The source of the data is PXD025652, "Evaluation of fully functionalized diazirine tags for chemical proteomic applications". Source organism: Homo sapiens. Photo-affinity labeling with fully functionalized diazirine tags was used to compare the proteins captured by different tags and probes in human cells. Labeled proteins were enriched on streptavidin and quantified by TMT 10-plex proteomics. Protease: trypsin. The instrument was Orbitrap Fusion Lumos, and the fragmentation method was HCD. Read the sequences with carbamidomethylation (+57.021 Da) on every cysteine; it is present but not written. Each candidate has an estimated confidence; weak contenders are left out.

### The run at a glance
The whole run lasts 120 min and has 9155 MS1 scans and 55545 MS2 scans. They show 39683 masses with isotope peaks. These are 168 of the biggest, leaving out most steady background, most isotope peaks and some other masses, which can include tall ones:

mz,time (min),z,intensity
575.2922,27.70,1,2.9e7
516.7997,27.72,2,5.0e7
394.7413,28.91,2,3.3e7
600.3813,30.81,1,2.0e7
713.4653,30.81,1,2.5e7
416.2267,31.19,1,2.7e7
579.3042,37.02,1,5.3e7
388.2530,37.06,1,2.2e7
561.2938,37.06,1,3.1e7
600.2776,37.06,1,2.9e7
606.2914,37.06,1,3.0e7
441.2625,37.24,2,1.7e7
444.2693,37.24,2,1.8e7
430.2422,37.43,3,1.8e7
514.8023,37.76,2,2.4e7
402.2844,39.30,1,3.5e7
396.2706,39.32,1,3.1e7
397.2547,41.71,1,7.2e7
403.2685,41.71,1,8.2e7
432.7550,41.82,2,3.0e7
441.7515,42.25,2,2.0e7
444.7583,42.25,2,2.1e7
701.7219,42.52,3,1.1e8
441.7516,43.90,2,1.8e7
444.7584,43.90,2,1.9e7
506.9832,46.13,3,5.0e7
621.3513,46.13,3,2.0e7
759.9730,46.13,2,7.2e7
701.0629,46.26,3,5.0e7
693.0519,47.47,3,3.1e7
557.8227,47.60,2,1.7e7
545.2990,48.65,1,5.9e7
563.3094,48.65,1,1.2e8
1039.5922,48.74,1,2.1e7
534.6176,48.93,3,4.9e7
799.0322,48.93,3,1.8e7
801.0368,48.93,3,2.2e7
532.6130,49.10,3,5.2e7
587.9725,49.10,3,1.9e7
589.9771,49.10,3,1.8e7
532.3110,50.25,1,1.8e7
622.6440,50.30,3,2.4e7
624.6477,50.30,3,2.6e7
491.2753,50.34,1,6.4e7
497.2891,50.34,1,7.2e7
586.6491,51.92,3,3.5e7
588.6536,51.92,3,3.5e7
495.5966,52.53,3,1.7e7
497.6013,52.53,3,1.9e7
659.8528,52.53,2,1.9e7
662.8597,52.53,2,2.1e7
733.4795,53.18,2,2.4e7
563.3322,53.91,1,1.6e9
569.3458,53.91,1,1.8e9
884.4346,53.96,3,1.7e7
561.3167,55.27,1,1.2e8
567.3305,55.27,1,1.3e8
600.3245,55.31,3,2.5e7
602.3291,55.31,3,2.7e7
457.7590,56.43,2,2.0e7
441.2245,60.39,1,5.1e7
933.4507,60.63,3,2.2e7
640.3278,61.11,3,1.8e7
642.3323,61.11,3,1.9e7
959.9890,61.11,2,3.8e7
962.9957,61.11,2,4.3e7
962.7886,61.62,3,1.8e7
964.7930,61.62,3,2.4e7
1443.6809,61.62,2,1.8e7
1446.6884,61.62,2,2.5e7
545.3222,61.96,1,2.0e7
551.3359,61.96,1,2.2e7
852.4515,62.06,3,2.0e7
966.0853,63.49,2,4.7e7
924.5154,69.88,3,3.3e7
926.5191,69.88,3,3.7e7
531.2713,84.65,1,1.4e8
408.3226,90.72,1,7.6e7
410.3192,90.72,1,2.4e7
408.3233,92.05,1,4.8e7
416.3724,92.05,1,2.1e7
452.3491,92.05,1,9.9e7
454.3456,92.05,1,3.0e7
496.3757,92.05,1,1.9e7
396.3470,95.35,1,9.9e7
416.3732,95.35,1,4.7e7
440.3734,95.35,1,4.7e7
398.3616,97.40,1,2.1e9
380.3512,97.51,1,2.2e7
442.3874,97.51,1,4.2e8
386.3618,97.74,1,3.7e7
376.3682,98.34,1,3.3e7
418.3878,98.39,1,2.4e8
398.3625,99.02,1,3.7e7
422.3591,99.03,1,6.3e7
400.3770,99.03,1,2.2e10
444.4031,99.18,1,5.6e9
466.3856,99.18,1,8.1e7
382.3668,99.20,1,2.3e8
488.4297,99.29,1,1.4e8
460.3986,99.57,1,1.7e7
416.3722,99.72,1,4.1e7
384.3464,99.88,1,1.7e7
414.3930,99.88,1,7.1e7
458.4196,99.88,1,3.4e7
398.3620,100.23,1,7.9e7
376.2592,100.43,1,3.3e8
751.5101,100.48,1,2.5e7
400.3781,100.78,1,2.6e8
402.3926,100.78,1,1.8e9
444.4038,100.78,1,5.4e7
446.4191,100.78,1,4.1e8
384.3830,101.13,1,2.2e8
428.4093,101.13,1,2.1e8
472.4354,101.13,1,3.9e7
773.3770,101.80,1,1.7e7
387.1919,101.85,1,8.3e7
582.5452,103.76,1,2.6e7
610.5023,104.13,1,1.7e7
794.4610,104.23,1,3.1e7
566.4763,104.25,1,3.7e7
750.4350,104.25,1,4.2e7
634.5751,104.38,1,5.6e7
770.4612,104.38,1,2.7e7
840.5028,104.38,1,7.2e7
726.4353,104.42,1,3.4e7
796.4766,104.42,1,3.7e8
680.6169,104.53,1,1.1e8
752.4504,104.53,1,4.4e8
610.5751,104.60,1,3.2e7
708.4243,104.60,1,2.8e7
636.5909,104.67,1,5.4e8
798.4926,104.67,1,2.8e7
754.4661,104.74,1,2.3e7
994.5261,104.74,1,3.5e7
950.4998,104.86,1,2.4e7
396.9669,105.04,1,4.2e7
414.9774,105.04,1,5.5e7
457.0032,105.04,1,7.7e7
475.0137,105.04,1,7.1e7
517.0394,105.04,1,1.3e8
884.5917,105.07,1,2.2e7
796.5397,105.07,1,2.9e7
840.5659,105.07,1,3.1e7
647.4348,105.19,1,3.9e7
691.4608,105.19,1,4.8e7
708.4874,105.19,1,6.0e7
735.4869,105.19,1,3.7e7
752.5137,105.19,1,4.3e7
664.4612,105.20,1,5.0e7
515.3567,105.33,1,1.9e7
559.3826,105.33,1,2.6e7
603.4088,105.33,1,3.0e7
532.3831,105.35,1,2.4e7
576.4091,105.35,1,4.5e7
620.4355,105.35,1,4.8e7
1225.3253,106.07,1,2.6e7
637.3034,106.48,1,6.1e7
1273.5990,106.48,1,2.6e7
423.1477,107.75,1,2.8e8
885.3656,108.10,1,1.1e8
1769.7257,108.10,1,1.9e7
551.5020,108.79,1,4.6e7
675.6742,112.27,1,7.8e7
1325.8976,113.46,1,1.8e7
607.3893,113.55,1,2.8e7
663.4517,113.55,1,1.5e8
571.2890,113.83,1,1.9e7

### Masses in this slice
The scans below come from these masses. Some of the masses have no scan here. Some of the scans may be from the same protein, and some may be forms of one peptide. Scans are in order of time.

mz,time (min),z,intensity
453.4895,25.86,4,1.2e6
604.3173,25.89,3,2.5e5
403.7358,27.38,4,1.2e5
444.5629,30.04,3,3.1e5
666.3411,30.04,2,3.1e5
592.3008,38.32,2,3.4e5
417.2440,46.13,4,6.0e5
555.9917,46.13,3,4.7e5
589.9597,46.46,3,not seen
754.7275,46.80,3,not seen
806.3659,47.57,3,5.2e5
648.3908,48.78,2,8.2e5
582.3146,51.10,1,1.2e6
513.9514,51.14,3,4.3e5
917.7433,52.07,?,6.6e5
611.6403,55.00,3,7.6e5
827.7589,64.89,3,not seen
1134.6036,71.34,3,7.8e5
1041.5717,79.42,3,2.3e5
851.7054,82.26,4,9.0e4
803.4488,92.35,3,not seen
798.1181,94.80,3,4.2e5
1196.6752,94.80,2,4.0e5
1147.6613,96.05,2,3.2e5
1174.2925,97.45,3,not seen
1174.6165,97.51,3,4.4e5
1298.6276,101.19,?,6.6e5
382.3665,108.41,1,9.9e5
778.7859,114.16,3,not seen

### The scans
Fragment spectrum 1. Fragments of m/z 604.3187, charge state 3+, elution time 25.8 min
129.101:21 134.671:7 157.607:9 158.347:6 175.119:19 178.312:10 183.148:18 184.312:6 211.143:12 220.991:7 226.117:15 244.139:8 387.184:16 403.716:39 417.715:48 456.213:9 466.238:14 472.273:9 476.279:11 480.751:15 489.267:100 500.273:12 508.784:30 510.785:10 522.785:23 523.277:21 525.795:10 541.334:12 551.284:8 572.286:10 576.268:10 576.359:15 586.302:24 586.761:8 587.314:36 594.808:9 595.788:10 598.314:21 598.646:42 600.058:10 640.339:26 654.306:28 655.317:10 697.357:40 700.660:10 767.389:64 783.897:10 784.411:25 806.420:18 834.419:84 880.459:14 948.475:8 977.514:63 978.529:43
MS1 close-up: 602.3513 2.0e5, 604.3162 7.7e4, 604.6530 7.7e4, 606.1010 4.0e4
Proposed peptides: {"SRPLAN(deam)GHPILNNNHR": "strong, 95%"}
Annotation:
mz,ion
489.267,y(8) 2+
834.419,b(8)
767.389,y(6)
977.514,y(8)
417.715,b(8) 2+
598.646,precursor-NH3 3+
697.357,b(7)
654.306,y(5)
640.339,b(6)
784.411,y(14) 2+
586.302,y(10) 2+
522.785,b(10) 2+
598.314,precursor-H2O 3+
175.119,y(1)
806.420,a(8)
183.148,int(PL-CO)
480.751,y(8)-NH3 2+
880.459,y(7)
466.238,b(9) 2+
211.143,int(PL)
244.139,b(2)

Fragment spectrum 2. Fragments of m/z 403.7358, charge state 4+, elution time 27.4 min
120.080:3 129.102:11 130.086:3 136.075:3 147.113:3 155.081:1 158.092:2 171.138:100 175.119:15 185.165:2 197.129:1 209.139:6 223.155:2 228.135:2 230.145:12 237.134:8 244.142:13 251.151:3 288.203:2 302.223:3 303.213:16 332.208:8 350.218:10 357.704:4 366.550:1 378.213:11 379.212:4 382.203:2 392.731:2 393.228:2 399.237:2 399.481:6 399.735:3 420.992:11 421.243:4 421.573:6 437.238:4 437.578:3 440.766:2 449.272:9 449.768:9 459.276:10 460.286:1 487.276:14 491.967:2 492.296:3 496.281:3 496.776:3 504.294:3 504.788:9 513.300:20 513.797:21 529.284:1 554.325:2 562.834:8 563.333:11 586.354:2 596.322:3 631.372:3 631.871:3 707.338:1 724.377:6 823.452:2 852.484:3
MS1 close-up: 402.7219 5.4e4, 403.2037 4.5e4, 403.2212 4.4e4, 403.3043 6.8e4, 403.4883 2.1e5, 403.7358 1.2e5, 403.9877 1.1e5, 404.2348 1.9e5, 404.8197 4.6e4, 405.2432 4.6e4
Proposed peptides: {"HVLHVQLNRPNKR via the M+1 peak": "moderate, 75%", "HVLHVQLNRPN(deam)KR": "very weak, 10%"}
Annotation for the leading candidate:
mz,ion
513.797,y(8) 2+ M+1
513.300,y(8) 2+
303.213,y(2)
175.119,y(1)
487.276,b(4)
244.142,b(4) 2+
563.333,y(9) 2+ M+1
350.218,b(3)
504.788,y(8)-NH3 2+
449.272,y(7) 2+
332.208,b(3)-H2O
237.134,b(2)
562.834,y(9) 2+
209.139,a(2)
421.243,y(10) 3+
357.704,b(6) 2+
631.871,y(10) 2+ M+1
631.372,y(10) 2+
554.325,y(9)-NH3 2+
491.967,y(12) 3+
158.092,y(1)-NH3
392.731,y(6) 2+
399.237,precursor-NH3 4+
366.550,b(9) 3+

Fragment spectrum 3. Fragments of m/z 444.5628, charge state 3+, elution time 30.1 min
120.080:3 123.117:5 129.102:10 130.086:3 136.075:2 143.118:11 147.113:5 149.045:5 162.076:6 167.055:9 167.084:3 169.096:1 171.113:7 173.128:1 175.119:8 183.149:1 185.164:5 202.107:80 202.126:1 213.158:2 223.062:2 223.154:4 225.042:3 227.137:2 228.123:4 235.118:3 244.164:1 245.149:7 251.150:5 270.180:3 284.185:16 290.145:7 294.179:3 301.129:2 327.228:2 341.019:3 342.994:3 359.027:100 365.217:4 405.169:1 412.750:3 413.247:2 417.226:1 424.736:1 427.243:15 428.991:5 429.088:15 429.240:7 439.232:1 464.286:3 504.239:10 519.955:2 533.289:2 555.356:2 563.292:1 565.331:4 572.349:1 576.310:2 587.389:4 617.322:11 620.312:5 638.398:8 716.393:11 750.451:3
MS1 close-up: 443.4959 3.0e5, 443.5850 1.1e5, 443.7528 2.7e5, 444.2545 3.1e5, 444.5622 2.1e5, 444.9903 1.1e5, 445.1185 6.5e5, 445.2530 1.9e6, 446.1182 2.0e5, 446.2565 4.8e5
Proposed peptides: {"HPLTGGGM(ox)TVAFK": "strong, 90%"}
Annotation:
mz,ion
129.102,y(1)-H2O
620.312,b(7)
147.113,y(1)
365.217,y(3)
565.331,y(5)
120.080,imm(F)
130.086,y(1)-NH3
464.286,y(4)
235.118,b(2)
294.179,y(2)
563.292,b(6)

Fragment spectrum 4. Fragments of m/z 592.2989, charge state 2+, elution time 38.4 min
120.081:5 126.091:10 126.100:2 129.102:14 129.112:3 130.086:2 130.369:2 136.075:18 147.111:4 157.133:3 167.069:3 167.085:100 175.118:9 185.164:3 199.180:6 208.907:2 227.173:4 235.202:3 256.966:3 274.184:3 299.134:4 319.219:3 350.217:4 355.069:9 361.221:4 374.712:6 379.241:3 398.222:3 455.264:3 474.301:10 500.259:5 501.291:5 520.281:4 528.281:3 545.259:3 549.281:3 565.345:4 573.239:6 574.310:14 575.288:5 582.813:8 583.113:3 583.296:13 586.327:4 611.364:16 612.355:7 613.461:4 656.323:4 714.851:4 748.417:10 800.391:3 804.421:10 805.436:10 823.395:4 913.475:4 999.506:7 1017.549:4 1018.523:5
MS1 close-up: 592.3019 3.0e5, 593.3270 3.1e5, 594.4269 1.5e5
Proposed peptides: {"SGYQHHLSVR": "very strong, 99%"}
Annotation:
mz,ion
136.075,imm(Y)
611.364,y(5)
583.296,precursor-H2O 2+
748.417,y(6)
474.301,y(4)
175.118,y(1)
573.239,b(5)
374.712,y(6) 2+
823.395,b(7)
361.221,y(3)
520.281,y(8) 2+
129.112,imm(R)
274.184,y(2)

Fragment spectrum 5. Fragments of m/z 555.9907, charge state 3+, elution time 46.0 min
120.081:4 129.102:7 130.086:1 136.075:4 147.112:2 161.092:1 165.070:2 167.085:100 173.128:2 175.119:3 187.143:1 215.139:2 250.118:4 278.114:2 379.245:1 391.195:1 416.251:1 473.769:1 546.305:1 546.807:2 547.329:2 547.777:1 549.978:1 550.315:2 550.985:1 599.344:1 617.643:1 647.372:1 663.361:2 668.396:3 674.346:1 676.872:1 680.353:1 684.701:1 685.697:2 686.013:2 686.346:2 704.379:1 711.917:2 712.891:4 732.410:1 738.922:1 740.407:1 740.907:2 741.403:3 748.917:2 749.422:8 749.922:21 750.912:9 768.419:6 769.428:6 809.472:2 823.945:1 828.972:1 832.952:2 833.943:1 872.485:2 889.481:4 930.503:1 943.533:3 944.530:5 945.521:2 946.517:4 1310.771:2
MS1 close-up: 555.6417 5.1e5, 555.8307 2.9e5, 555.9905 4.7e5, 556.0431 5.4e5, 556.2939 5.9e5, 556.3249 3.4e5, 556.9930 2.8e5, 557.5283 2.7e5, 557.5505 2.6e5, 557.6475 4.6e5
Proposed peptides: {"KLVEHLHNFILFR": "strong, 90%"}
Annotation:
mz,ion
769.428,y(12) 2+
120.081,imm(F)
712.891,y(11) 2+
946.517,y(7)
175.119,y(1)
663.361,y(10) 2+
809.472,y(6)
550.315,precursor-NH3 3+
473.769,y(7) 2+
704.379,y(11)-NH3 2+
549.978,precursor-H2O 3+

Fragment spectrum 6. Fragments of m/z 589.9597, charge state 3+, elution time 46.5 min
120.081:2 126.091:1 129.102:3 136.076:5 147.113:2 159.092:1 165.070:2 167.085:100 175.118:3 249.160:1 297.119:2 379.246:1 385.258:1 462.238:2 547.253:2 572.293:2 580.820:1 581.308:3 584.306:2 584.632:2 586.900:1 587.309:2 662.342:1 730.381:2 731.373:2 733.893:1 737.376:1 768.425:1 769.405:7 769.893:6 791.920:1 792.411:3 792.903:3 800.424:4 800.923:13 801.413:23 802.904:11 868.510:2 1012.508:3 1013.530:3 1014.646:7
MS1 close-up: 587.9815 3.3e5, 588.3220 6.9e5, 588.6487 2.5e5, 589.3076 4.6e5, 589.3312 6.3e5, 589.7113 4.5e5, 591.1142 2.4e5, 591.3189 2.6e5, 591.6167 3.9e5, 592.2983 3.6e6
Proposed peptides: no confident match

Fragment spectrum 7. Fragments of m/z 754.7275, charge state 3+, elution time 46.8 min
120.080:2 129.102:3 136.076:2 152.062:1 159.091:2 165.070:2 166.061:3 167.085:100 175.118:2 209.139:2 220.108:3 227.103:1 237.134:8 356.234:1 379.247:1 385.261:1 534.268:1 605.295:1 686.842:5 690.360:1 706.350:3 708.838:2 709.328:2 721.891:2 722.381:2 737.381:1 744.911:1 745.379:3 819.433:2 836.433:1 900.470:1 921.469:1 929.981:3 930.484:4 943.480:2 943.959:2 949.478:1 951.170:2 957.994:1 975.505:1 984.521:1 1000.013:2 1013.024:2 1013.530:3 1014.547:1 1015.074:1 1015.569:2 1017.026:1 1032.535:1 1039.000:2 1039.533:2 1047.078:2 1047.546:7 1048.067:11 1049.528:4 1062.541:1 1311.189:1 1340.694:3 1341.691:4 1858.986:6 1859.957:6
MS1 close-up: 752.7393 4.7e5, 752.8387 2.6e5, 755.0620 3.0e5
Proposed peptides: {"ILGPKPQGVYM(ox)GWLTASGSGAR": "strong, 90%"}
Annotation:
mz,ion
706.350,y(8)
136.076,imm(Y)
819.433,y(9)
722.381,b(13) 2+
175.118,y(1)
159.091,imm(W)
1000.013,b(20)-H2O 2+
605.295,y(7)
534.268,y(6)
1062.541,y(11)

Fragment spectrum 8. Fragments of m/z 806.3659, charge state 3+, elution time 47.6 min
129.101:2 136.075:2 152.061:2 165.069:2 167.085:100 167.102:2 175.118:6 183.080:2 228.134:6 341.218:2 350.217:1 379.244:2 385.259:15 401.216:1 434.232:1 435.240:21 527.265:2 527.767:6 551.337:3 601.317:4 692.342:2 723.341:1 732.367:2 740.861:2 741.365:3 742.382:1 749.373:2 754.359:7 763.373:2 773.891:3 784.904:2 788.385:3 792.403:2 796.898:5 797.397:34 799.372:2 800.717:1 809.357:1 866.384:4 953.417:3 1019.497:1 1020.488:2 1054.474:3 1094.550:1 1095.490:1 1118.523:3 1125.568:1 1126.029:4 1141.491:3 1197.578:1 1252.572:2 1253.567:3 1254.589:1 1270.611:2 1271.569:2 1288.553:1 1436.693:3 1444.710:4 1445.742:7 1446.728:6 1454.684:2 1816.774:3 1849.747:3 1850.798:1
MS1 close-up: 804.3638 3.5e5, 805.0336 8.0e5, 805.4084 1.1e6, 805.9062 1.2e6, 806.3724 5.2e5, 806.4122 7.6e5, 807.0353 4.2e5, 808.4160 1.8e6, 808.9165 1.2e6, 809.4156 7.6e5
Proposed peptides: none found

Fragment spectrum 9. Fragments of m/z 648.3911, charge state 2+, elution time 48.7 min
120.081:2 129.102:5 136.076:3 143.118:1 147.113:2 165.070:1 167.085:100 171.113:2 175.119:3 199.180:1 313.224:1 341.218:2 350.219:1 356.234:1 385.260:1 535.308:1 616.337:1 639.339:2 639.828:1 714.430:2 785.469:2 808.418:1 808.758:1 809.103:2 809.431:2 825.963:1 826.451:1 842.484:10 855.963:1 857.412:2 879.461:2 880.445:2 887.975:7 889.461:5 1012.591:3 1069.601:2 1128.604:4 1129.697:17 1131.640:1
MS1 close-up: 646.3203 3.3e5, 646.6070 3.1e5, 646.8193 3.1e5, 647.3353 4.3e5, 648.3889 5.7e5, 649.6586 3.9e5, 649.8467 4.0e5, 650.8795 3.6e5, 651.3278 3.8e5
Proposed peptides: {"GLLGIGAGNVAVVR": "strong, 90%"}
Annotation:
mz,ion
842.484,y(9)
1012.591,y(11)
175.119,y(1)
714.430,y(7)
341.218,b(4)
171.113,b(2)
785.469,y(8)
143.118,a(2)
313.224,a(4)

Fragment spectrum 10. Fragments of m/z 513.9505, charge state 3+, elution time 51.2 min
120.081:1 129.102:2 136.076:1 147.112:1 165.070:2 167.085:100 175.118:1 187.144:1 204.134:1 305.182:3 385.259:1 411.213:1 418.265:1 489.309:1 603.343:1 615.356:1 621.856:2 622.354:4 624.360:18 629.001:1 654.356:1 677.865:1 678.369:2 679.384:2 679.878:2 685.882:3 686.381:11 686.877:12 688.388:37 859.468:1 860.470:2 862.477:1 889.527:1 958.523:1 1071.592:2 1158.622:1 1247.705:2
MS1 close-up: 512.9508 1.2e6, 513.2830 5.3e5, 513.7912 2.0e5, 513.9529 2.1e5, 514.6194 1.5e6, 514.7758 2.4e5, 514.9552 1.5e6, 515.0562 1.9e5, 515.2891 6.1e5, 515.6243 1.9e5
Proposed peptides: {"AFAKRQQQLTAM(ox)K via the M+3 peak": "weak, 60%"}
Annotation:
mz,ion
624.360,y(10) 2+
622.354,b(11) 2+
1247.705,y(10)
129.102,y(1)-H2O
1071.592,b(9)
120.081,imm(F)
958.523,b(8)
147.112,y(1)

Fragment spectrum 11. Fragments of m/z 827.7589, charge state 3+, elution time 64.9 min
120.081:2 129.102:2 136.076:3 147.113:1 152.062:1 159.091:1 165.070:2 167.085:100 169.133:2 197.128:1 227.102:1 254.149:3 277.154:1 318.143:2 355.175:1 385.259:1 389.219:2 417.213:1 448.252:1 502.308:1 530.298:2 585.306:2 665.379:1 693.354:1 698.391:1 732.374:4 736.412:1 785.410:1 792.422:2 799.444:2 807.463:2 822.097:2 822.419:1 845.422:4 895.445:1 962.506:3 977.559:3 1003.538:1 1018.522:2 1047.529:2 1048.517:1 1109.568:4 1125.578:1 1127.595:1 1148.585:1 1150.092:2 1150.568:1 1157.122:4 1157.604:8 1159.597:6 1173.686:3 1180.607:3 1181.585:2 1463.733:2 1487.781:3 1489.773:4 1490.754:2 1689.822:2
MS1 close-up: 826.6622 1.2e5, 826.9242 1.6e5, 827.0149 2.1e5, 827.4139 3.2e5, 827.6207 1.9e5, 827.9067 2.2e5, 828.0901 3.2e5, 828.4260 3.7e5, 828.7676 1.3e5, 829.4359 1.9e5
Proposed peptides: {"YPGVIYVPEPWAFYTLHVSSR": "very strong, 99%"}
Annotation:
mz,ion
1159.597,y(20) 2+
732.374,y(12) 2+
845.422,y(14) 2+
1109.568,y(9)
962.506,y(8)
136.076,imm(Y)
1180.607,y(10)
254.149,int(PGV)
1018.522,b(9)
799.444,y(7)
1463.733,y(12)
792.422,b(7)
822.097,precursor-NH3 3+
389.219,a(4)
120.081,imm(F)
585.306,y(5)
318.143,b(3)
530.298,b(5)
1689.822,y(14)
693.354,b(6)
355.175,int(PWA)
448.252,y(4)
698.391,y(6)
159.091,imm(W)
417.213,b(4)

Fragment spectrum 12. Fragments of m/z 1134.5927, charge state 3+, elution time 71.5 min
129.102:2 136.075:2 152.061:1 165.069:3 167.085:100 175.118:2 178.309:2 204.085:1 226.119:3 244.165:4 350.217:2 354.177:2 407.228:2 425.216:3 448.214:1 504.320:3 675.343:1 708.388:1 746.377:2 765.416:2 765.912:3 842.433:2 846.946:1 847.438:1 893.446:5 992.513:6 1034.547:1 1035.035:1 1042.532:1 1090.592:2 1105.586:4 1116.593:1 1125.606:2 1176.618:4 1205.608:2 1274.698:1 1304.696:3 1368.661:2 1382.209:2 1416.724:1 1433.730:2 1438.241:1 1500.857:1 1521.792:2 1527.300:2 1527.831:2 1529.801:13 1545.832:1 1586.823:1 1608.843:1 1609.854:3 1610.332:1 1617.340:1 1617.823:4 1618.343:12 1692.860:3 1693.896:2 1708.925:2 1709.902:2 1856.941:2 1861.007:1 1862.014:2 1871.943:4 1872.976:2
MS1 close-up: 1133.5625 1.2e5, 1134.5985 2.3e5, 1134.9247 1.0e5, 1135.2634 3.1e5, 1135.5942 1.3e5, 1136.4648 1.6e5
Proposed peptides: {"KLVYPPGFMGLAASLYYPQQAIVFAQVSGER via the M+1 peak": "strong, 90%"}
Annotation:
mz,ion
1529.801,y(14)
992.513,y(9)
893.446,y(8)
1176.618,y(11)
1105.586,y(10)
1871.943,b(17)
425.216,int(PQQA)
1304.696,y(12)
504.320,b(4)
1692.860,y(15)
765.912,y(14) 2+ M+1
136.075,imm(Y)
354.177,int(PQQ)
746.377,y(7)
765.416,y(14) 2+
175.118,y(1)
1521.792,y(28)-H2O 2+
1090.592,b(10)
1708.925,b(16)
1527.831,b(15)-H2O
1274.698,b(12)
675.343,y(6)
1545.832,b(15)
846.946,y(15) 2+
448.214,y(4)

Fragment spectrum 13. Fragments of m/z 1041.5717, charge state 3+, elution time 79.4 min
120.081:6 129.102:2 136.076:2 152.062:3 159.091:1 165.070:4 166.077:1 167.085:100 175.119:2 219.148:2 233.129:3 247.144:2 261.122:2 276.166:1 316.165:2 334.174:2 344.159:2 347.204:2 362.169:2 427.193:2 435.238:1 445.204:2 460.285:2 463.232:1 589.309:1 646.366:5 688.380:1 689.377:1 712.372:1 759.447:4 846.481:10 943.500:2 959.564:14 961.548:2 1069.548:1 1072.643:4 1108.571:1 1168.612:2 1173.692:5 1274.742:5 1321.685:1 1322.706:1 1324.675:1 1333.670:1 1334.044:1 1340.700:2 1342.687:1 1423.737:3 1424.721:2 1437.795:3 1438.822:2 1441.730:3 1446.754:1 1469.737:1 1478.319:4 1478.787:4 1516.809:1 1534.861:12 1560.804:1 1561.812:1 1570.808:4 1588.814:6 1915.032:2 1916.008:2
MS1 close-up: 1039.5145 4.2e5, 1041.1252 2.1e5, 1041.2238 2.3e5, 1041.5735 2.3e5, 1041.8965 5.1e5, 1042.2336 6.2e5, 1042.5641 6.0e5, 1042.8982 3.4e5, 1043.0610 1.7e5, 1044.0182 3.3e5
Proposed peptides: {"VFSFPAPSHVVTATFPYTTILSIWLATR": "strong, 90%"}
Annotation:
mz,ion
959.564,y(8)
1534.861,y(13)
846.481,y(7)
1588.814,b(15)
120.081,imm(F)
1274.742,y(11)
1173.692,y(10)
646.366,y(5)
1072.643,y(9)
759.447,y(6)
1570.808,b(15)-H2O
1437.795,y(12)
1423.737,b(14)-H2O
233.129,int(PY-CO)
1441.730,b(14)
261.122,int(PY)
247.144,b(2)
136.076,imm(Y)
316.165,b(3)-H2O
1168.612,b(11)
175.119,y(1)
362.169,int(PYT)
219.148,a(2)
460.285,y(4)
334.174,b(3)
347.204,y(3)
344.159,int(PYT-H2O)
1340.700,b(13)
1069.548,b(10)
463.232,b(4)-H2O
276.166,y(2)
589.309,int(PAPSHV)
159.091,imm(W)
712.372,b(14)-H2O 2+

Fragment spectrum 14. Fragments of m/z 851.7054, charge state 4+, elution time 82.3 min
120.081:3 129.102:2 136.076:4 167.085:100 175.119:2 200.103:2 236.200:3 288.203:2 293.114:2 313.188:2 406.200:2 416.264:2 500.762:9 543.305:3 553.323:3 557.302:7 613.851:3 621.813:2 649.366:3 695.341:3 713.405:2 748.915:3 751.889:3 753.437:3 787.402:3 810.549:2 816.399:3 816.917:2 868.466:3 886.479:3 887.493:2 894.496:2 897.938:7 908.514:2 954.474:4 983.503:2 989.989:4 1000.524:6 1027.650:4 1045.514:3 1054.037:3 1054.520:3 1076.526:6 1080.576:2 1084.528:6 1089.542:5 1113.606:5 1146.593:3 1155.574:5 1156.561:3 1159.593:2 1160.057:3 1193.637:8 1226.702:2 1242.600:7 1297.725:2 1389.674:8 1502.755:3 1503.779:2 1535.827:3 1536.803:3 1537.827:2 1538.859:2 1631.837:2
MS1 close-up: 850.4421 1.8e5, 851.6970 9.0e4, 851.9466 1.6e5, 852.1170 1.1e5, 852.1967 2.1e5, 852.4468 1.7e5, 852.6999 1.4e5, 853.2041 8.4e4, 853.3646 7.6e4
Proposed peptides: {"KTSHSFVVNILAQALYELFSATDDSLHQLR": "strong, 90%"}
Annotation:
mz,ion
500.762,b(9) 2+
1193.637,y(21)-H2O 2+
1389.674,y(12)
557.302,b(10) 2+
1242.600,y(11)
897.938,y(15) 2+
1084.528,y(9)
1000.524,b(9)
1113.606,b(10)
1089.542,y(19) 2+
1155.574,y(10)
989.989,y(17) 2+
954.474,y(16) 2+
136.076,imm(Y)
553.323,y(4)
748.915,b(14) 2+
649.366,b(12) 2+
753.437,y(6)
613.851,b(11) 2+
1045.514,y(18)-NH3 2+
120.081,imm(F)
1054.037,y(18) 2+
886.479,b(8)
695.341,y(12) 2+
787.402,b(7)
868.466,y(7)
816.399,y(14) 2+
751.889,y(13) 2+
1502.755,y(13)
175.119,y(1)
313.188,int(VVN)
983.503,y(8)
713.405,b(13) 2+
1297.725,b(12)
1226.702,b(11)
406.200,int(LYE)
288.203,y(2)
416.264,y(3)
293.114,int(YE)
200.103,int(AQ)
621.813,y(11) 2+

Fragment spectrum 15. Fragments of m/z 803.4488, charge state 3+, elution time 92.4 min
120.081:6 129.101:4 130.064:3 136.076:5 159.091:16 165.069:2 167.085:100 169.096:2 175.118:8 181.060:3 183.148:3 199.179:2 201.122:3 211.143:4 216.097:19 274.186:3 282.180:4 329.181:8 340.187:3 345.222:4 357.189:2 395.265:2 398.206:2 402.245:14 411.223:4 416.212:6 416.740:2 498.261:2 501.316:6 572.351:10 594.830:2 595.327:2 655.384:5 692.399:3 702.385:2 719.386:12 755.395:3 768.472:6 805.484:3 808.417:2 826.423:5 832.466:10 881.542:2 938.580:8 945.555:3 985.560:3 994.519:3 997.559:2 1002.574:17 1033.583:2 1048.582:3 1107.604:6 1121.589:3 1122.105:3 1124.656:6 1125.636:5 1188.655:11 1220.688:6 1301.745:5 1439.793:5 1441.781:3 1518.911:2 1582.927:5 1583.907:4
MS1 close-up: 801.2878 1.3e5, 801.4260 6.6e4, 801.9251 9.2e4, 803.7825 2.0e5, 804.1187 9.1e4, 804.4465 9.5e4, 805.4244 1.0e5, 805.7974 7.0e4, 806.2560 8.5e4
Proposed peptides: {"SQLSPLEAPALLWGLLM(ox)AVGAVR": "very strong, 99%"}
Annotation:
mz,ion
216.097,b(2)
1002.574,y(10)
159.091,imm(W)
402.245,y(4)
719.386,y(7)
1188.655,y(11)
832.466,y(8)
572.351,y(6)
938.580,y(10)-CH4SO
329.181,b(3)
175.118,y(1)
416.212,b(4)
1107.604,b(11)
1220.688,b(12)
501.316,y(5)
1124.656,y(11)-CH4SO
768.472,y(8)-CH4SO
655.384,y(7)-CH4SO
826.423,b(8)
1582.927,y(15)
1301.745,y(12)
411.223,int(PLEA)
282.180,int(PAL)
345.222,y(3)
211.143,int(PL)
755.395,b(7)
183.148,int(PL-CO)
994.519,b(10)
340.187,int(PLE)
274.186,y(2)
201.122,int(LS)
945.555,y(9)
595.327,y(11) 2+ M+1
398.206,b(4)-H2O
169.096,int(AP)
808.417,b(8)-H2O
594.830,y(11) 2+
416.740,y(8) 2+
1518.911,y(15)-CH4SO
395.265,int(PALL)
357.189,int(LWG)

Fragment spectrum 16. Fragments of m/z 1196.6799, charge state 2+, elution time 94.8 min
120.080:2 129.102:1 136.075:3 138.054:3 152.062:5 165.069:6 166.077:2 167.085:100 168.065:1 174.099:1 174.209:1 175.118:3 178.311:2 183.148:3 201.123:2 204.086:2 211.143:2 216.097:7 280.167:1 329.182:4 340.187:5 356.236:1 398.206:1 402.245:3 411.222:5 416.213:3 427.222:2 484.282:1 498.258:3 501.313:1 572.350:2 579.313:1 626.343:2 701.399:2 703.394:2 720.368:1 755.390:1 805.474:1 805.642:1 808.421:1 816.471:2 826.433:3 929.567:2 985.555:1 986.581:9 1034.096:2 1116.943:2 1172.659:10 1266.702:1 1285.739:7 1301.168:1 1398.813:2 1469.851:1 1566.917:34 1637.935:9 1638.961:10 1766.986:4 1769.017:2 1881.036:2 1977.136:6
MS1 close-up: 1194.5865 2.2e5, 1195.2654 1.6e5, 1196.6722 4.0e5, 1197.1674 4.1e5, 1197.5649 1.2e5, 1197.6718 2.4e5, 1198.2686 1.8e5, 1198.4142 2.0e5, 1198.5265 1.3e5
Compared with scan 15, this peptide measures about 15.98 Da lighter. Shared peaks include scan 15's b(3), b(4), b(7), b(8), y(1), y(4), y(5) and y(6). Shifted by that mass: scan 15's y(7) to 703.394, y(8) to 816.471, y(9) to 929.567, y(10) to 986.581, y(11) to 1172.659.
Proposed peptides: {"SQLSPLEAPALLWGLLMAVGAVR": "strong, 90%"}
Annotation:
mz,ion
1566.917,y(15)
1172.659,y(11)
1637.935,y(16)
986.581,y(10)
1285.739,y(12)
216.097,b(2)
1977.136,y(19)
340.187,int(PLE)
411.222,int(PLEA)
1766.986,y(17)
329.182,b(3)
402.245,y(4)
175.118,y(1)
416.213,b(4)
826.433,b(8)
183.148,int(PL-CO)
1398.813,y(13)
703.394,y(7)
201.123,int(LS)
816.471,y(8)
626.343,b(6)
211.143,int(PL)
572.350,y(6)
929.567,y(9)
808.421,b(8)-H2O
1469.851,y(14)
398.206,b(4)-H2O
501.313,y(5)
755.390,b(7)
484.282,y(5)-NH3
579.313,int(PLEAPA)

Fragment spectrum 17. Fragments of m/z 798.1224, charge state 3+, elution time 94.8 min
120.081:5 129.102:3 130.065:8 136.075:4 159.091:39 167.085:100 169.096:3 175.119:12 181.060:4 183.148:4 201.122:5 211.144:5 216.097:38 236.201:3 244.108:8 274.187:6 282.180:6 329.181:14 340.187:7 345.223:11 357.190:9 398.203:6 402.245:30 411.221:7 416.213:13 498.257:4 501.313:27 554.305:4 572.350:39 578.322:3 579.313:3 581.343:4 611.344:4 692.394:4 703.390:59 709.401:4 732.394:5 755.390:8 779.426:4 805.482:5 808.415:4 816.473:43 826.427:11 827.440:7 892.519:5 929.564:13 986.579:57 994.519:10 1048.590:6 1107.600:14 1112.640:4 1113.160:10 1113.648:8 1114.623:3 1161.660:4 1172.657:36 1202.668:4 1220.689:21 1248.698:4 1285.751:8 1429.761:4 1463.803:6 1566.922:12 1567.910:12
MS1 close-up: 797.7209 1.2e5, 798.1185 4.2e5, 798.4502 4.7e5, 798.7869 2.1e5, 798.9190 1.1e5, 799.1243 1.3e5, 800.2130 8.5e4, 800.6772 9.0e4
Same neutral mass as scan 16, in a different charge state and at about the same time. Recurring here: that scan's y(6), y(7), y(8), y(9), y(10), y(11), y(12) and y(15).
Proposed peptides: {"SQLSPLEAPALLWGLLMAVGAVR": "strong, 90%"}
Annotation:
mz,ion
703.390,y(7)
986.579,y(10)
816.473,y(8)
159.091,imm(W)
572.350,y(6)
216.097,b(2)
1172.657,y(11)
402.245,y(4)
501.313,y(5)
1220.689,b(12)
329.181,b(3)
1107.600,b(11)
929.564,y(9)
416.213,b(4)
175.119,y(1)
1566.922,y(15)
826.427,b(8)
345.223,y(3)
994.519,b(10)
357.190,int(LWG)
1285.751,y(12)
244.108,int(WG)
755.390,b(7)
340.187,int(PLE)
411.221,int(PLEA)
282.180,int(PAL)
274.187,y(2)
398.203,b(4)-H2O
201.122,int(LS)
211.144,int(PL)
183.148,int(PL-CO)
808.415,b(8)-H2O
1202.668,b(12)-H2O
581.343,int(PALLW)
578.322,y(11)-NH3 2+
579.313,int(PLEAPA)
169.096,int(AP)

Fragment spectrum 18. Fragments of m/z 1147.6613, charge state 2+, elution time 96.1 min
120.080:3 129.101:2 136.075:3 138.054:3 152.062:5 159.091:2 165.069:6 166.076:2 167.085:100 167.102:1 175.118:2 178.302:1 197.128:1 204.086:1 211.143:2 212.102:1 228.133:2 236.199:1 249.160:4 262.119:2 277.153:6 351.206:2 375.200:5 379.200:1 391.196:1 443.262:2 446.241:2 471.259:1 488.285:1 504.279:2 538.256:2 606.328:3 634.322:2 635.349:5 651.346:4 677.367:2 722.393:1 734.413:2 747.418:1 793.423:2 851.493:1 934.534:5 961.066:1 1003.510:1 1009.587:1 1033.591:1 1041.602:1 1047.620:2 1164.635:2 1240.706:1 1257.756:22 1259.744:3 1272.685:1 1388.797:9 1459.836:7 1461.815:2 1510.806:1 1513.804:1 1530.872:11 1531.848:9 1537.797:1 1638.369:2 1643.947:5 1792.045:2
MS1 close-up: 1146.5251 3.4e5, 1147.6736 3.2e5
Proposed peptides: {"YLLNFIAAMPLISLVNNFLK": "strong, 90%"}
Annotation:
mz,ion
1257.756,y(11)
1530.872,y(14)
1388.797,y(12)
1459.836,y(13)
277.153,b(2)
375.200,int(LNF)
934.534,y(8)
635.349,y(5)
1643.947,y(15)
249.160,a(2)
651.346,b(5)
136.075,imm(Y)
120.080,imm(F)
734.413,y(6)
634.322,b(5)-NH3
129.101,y(1)-H2O
1047.620,y(9)
504.279,b(4)
446.241,int(NFIA)
1009.587,y(18) 2+
488.285,int(LLNF)
747.418,b(6)-NH3

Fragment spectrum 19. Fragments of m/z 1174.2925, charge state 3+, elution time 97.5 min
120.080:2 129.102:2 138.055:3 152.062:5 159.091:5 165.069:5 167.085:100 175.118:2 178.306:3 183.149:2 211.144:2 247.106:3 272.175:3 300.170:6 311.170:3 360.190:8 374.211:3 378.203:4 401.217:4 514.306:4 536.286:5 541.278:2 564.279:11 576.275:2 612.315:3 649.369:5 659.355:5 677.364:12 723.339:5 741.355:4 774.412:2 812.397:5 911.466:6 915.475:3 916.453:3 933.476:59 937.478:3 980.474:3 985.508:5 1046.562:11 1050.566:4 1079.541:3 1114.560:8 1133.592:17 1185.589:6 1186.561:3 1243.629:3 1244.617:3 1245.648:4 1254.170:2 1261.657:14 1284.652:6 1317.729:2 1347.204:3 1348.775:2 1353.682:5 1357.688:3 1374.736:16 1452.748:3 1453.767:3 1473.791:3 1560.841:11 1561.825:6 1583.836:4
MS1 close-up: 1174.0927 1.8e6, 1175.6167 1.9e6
Proposed peptides: {"YTLWIPLYPLGCLAEAVSVIQSIPIFNETGR": "very strong, 98%"}
Annotation:
mz,ion
933.476,y(8)
1133.592,y(10)
1374.736,y(12)
1261.657,y(11)
677.364,b(5)
1046.562,y(9)
1560.841,y(14)
564.279,b(4)
360.190,b(3)-H2O
300.170,int(LW)
649.369,a(5)
536.286,a(4)
659.355,b(5)-H2O
723.339,y(6)
159.091,imm(W)
401.217,int(TLW)
378.203,b(3)
1050.566,b(8)
1473.791,y(13)
916.453,y(8)-NH3
272.175,int(LW-CO)
247.106,b(2)-H2O
1357.688,y(12)-NH3
1244.617,y(11)-NH3
1243.629,y(11)-H2O
915.475,y(8)-H2O
612.315,int(PLGCLA)
175.118,y(1)
774.412,b(6)
120.080,imm(F)
211.144,int(IP)
1317.729,b(11)
183.149,int(IP-CO)
576.275,y(5)
541.278,int(PLGCL)

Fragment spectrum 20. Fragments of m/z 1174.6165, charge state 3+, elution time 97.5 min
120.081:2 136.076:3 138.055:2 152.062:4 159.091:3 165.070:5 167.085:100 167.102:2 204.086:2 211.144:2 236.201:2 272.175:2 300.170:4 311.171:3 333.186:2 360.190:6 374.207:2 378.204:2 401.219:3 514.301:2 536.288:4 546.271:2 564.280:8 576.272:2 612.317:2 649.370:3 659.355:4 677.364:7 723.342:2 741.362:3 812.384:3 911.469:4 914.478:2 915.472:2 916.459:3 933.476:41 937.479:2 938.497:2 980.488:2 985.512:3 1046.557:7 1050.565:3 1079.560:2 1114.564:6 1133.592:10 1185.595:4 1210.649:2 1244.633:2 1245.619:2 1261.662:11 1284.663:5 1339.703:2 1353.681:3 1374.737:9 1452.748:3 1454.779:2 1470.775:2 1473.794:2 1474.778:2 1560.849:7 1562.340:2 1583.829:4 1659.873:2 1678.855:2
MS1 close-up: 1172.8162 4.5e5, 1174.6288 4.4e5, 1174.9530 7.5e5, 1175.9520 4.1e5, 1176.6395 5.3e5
Proposed peptides: {"YTLWIPLYPLGCLAEAVSVIQSIPIFNETGR via the M+1 peak": "moderate, 75%"}
Annotation:
mz,ion
933.476,y(8)
1261.662,y(11)
1133.592,y(10)
1374.737,y(12)
564.280,b(4)
677.364,b(5)
1560.849,y(14)
1046.557,y(9)
360.190,b(3)-H2O
536.288,a(4)
659.355,b(5)-H2O
300.170,int(LW)
159.091,imm(W)
401.219,int(TLW)
649.370,a(5)
1050.565,b(8)
916.459,y(8)-NH3
136.076,imm(Y)
1244.633,y(11)-NH3
374.207,int(PLY)
723.342,y(6)
333.186,y(3)
272.175,int(LW-CO)
915.472,y(8)-H2O
514.301,int(TLWI)
546.271,b(4)-H2O
211.144,int(IP)
1470.775,y(27)-NH3 2+
120.081,imm(F)
1473.794,y(13)
612.317,int(PLGCLA)
378.204,b(3)
576.272,y(5)

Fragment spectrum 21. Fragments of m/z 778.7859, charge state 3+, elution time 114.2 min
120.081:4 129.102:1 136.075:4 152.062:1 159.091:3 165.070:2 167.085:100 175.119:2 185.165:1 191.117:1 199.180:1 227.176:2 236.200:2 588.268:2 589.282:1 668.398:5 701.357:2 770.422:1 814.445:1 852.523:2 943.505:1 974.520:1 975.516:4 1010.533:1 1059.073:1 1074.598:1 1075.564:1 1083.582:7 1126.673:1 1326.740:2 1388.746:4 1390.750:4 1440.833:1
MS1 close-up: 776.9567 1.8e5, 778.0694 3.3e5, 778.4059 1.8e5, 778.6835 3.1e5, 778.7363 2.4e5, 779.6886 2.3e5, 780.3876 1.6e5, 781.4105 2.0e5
Proposed peptides: {"ILVAGGIAGIFNWAVAIPPDVLK": "weak, 60%"}
Annotation:
mz,ion
668.398,y(6)
120.081,imm(F)
159.091,imm(W)
852.523,y(8)
227.176,b(2)
199.180,a(2)
1126.673,b(12)
129.102,y(1)-H2O

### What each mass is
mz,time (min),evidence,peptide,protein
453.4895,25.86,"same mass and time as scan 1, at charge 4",SRPLAN(deam)GHPILNNNHR,CERS2
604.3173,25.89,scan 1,SRPLAN(deam)GHPILNNNHR,CERS2
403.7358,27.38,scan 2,HVLHVQLNRPNKR via the M+1 peak (modification uncertain),ECH1
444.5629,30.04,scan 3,HPLTGGGM(ox)TVAFK,SQLE
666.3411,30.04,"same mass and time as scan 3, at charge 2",HPLTGGGM(ox)TVAFK,SQLE
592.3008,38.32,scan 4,SGYQHHLSVR,CLN6
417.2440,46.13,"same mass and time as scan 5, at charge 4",KLVEHLHNFILFR,ABCD3
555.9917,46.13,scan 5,KLVEHLHNFILFR,ABCD3
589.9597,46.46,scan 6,unknown,-
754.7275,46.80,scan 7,ILGPKPQGVYM(ox)GWLTASGSGAR,MFSD8
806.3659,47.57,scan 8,unknown,-
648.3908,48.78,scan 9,GLLGIGAGNVAVVR,MFSD8
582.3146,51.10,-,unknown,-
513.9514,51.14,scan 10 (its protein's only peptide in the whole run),AFAKRQQQLTAM(ox)K via the M+3 peak (uncertain),"MYH11 (or a close relative), if the peptide is right (rests on one peptide)"
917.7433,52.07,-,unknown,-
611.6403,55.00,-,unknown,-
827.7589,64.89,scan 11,YPGVIYVPEPWAFYTLHVSSR,CLN6
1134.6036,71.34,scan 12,KLVYPPGFMGLAASLYYPQQAIVFAQVSGER via the M+1 peak,APOO
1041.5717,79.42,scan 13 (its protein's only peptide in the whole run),VFSFPAPSHVVTATFPYTTILSIWLATR,TEX264 (rests on one peptide)
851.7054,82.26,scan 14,KTSHSFVVNILAQALYELFSATDDSLHQLR,SQLE
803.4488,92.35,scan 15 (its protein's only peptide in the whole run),SQLSPLEAPALLWGLLM(ox)AVGAVR,LMF2 (rests on one peptide)
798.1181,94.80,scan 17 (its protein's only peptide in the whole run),SQLSPLEAPALLWGLLMAVGAVR,LMF2 (rests on one peptide)
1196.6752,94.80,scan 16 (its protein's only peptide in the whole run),SQLSPLEAPALLWGLLMAVGAVR,LMF2 (rests on one peptide)
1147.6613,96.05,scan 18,YLLNFIAAMPLISLVNNFLK,ABCD3
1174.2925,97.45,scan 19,YTLWIPLYPLGCLAEAVSVIQSIPIFNETGR,HACD3
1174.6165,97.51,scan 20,YTLWIPLYPLGCLAEAVSVIQSIPIFNETGR via the M+1 peak (uncertain),"HACD3, if the peptide is right"
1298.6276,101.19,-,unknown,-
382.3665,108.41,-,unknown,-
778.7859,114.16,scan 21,ILVAGGIAGIFNWAVAIPPDVLK (uncertain),"SLC25A20, if the peptide is right"

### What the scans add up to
- Scans 3 and 14: 2 peptides of Squalene monooxygenase (SQLE, Q14534). These scans cover residues 414-426 and 459-488 of its 574 residues.
- Scans 4 and 11: 2 peptides of Ceroid-lipofuscinosis neuronal protein 6 (CLN6, Q9NWW5). These scans cover residues 140-149 and 290-310 of its 311 residues.
- Scans 5 and 18: 2 peptides of ATP-binding cassette sub-family D member 3 (ABCD3, P28288). These scans cover residues 125-144 and 298-310 of its 659 residues.
- Scans 7 and 9: 2 peptides of Major facilitator superfamily domain-containing protein 8 (MFSD8, Q8NHS3). These scans cover residues 140-153 and 444-465 of its 518 residues.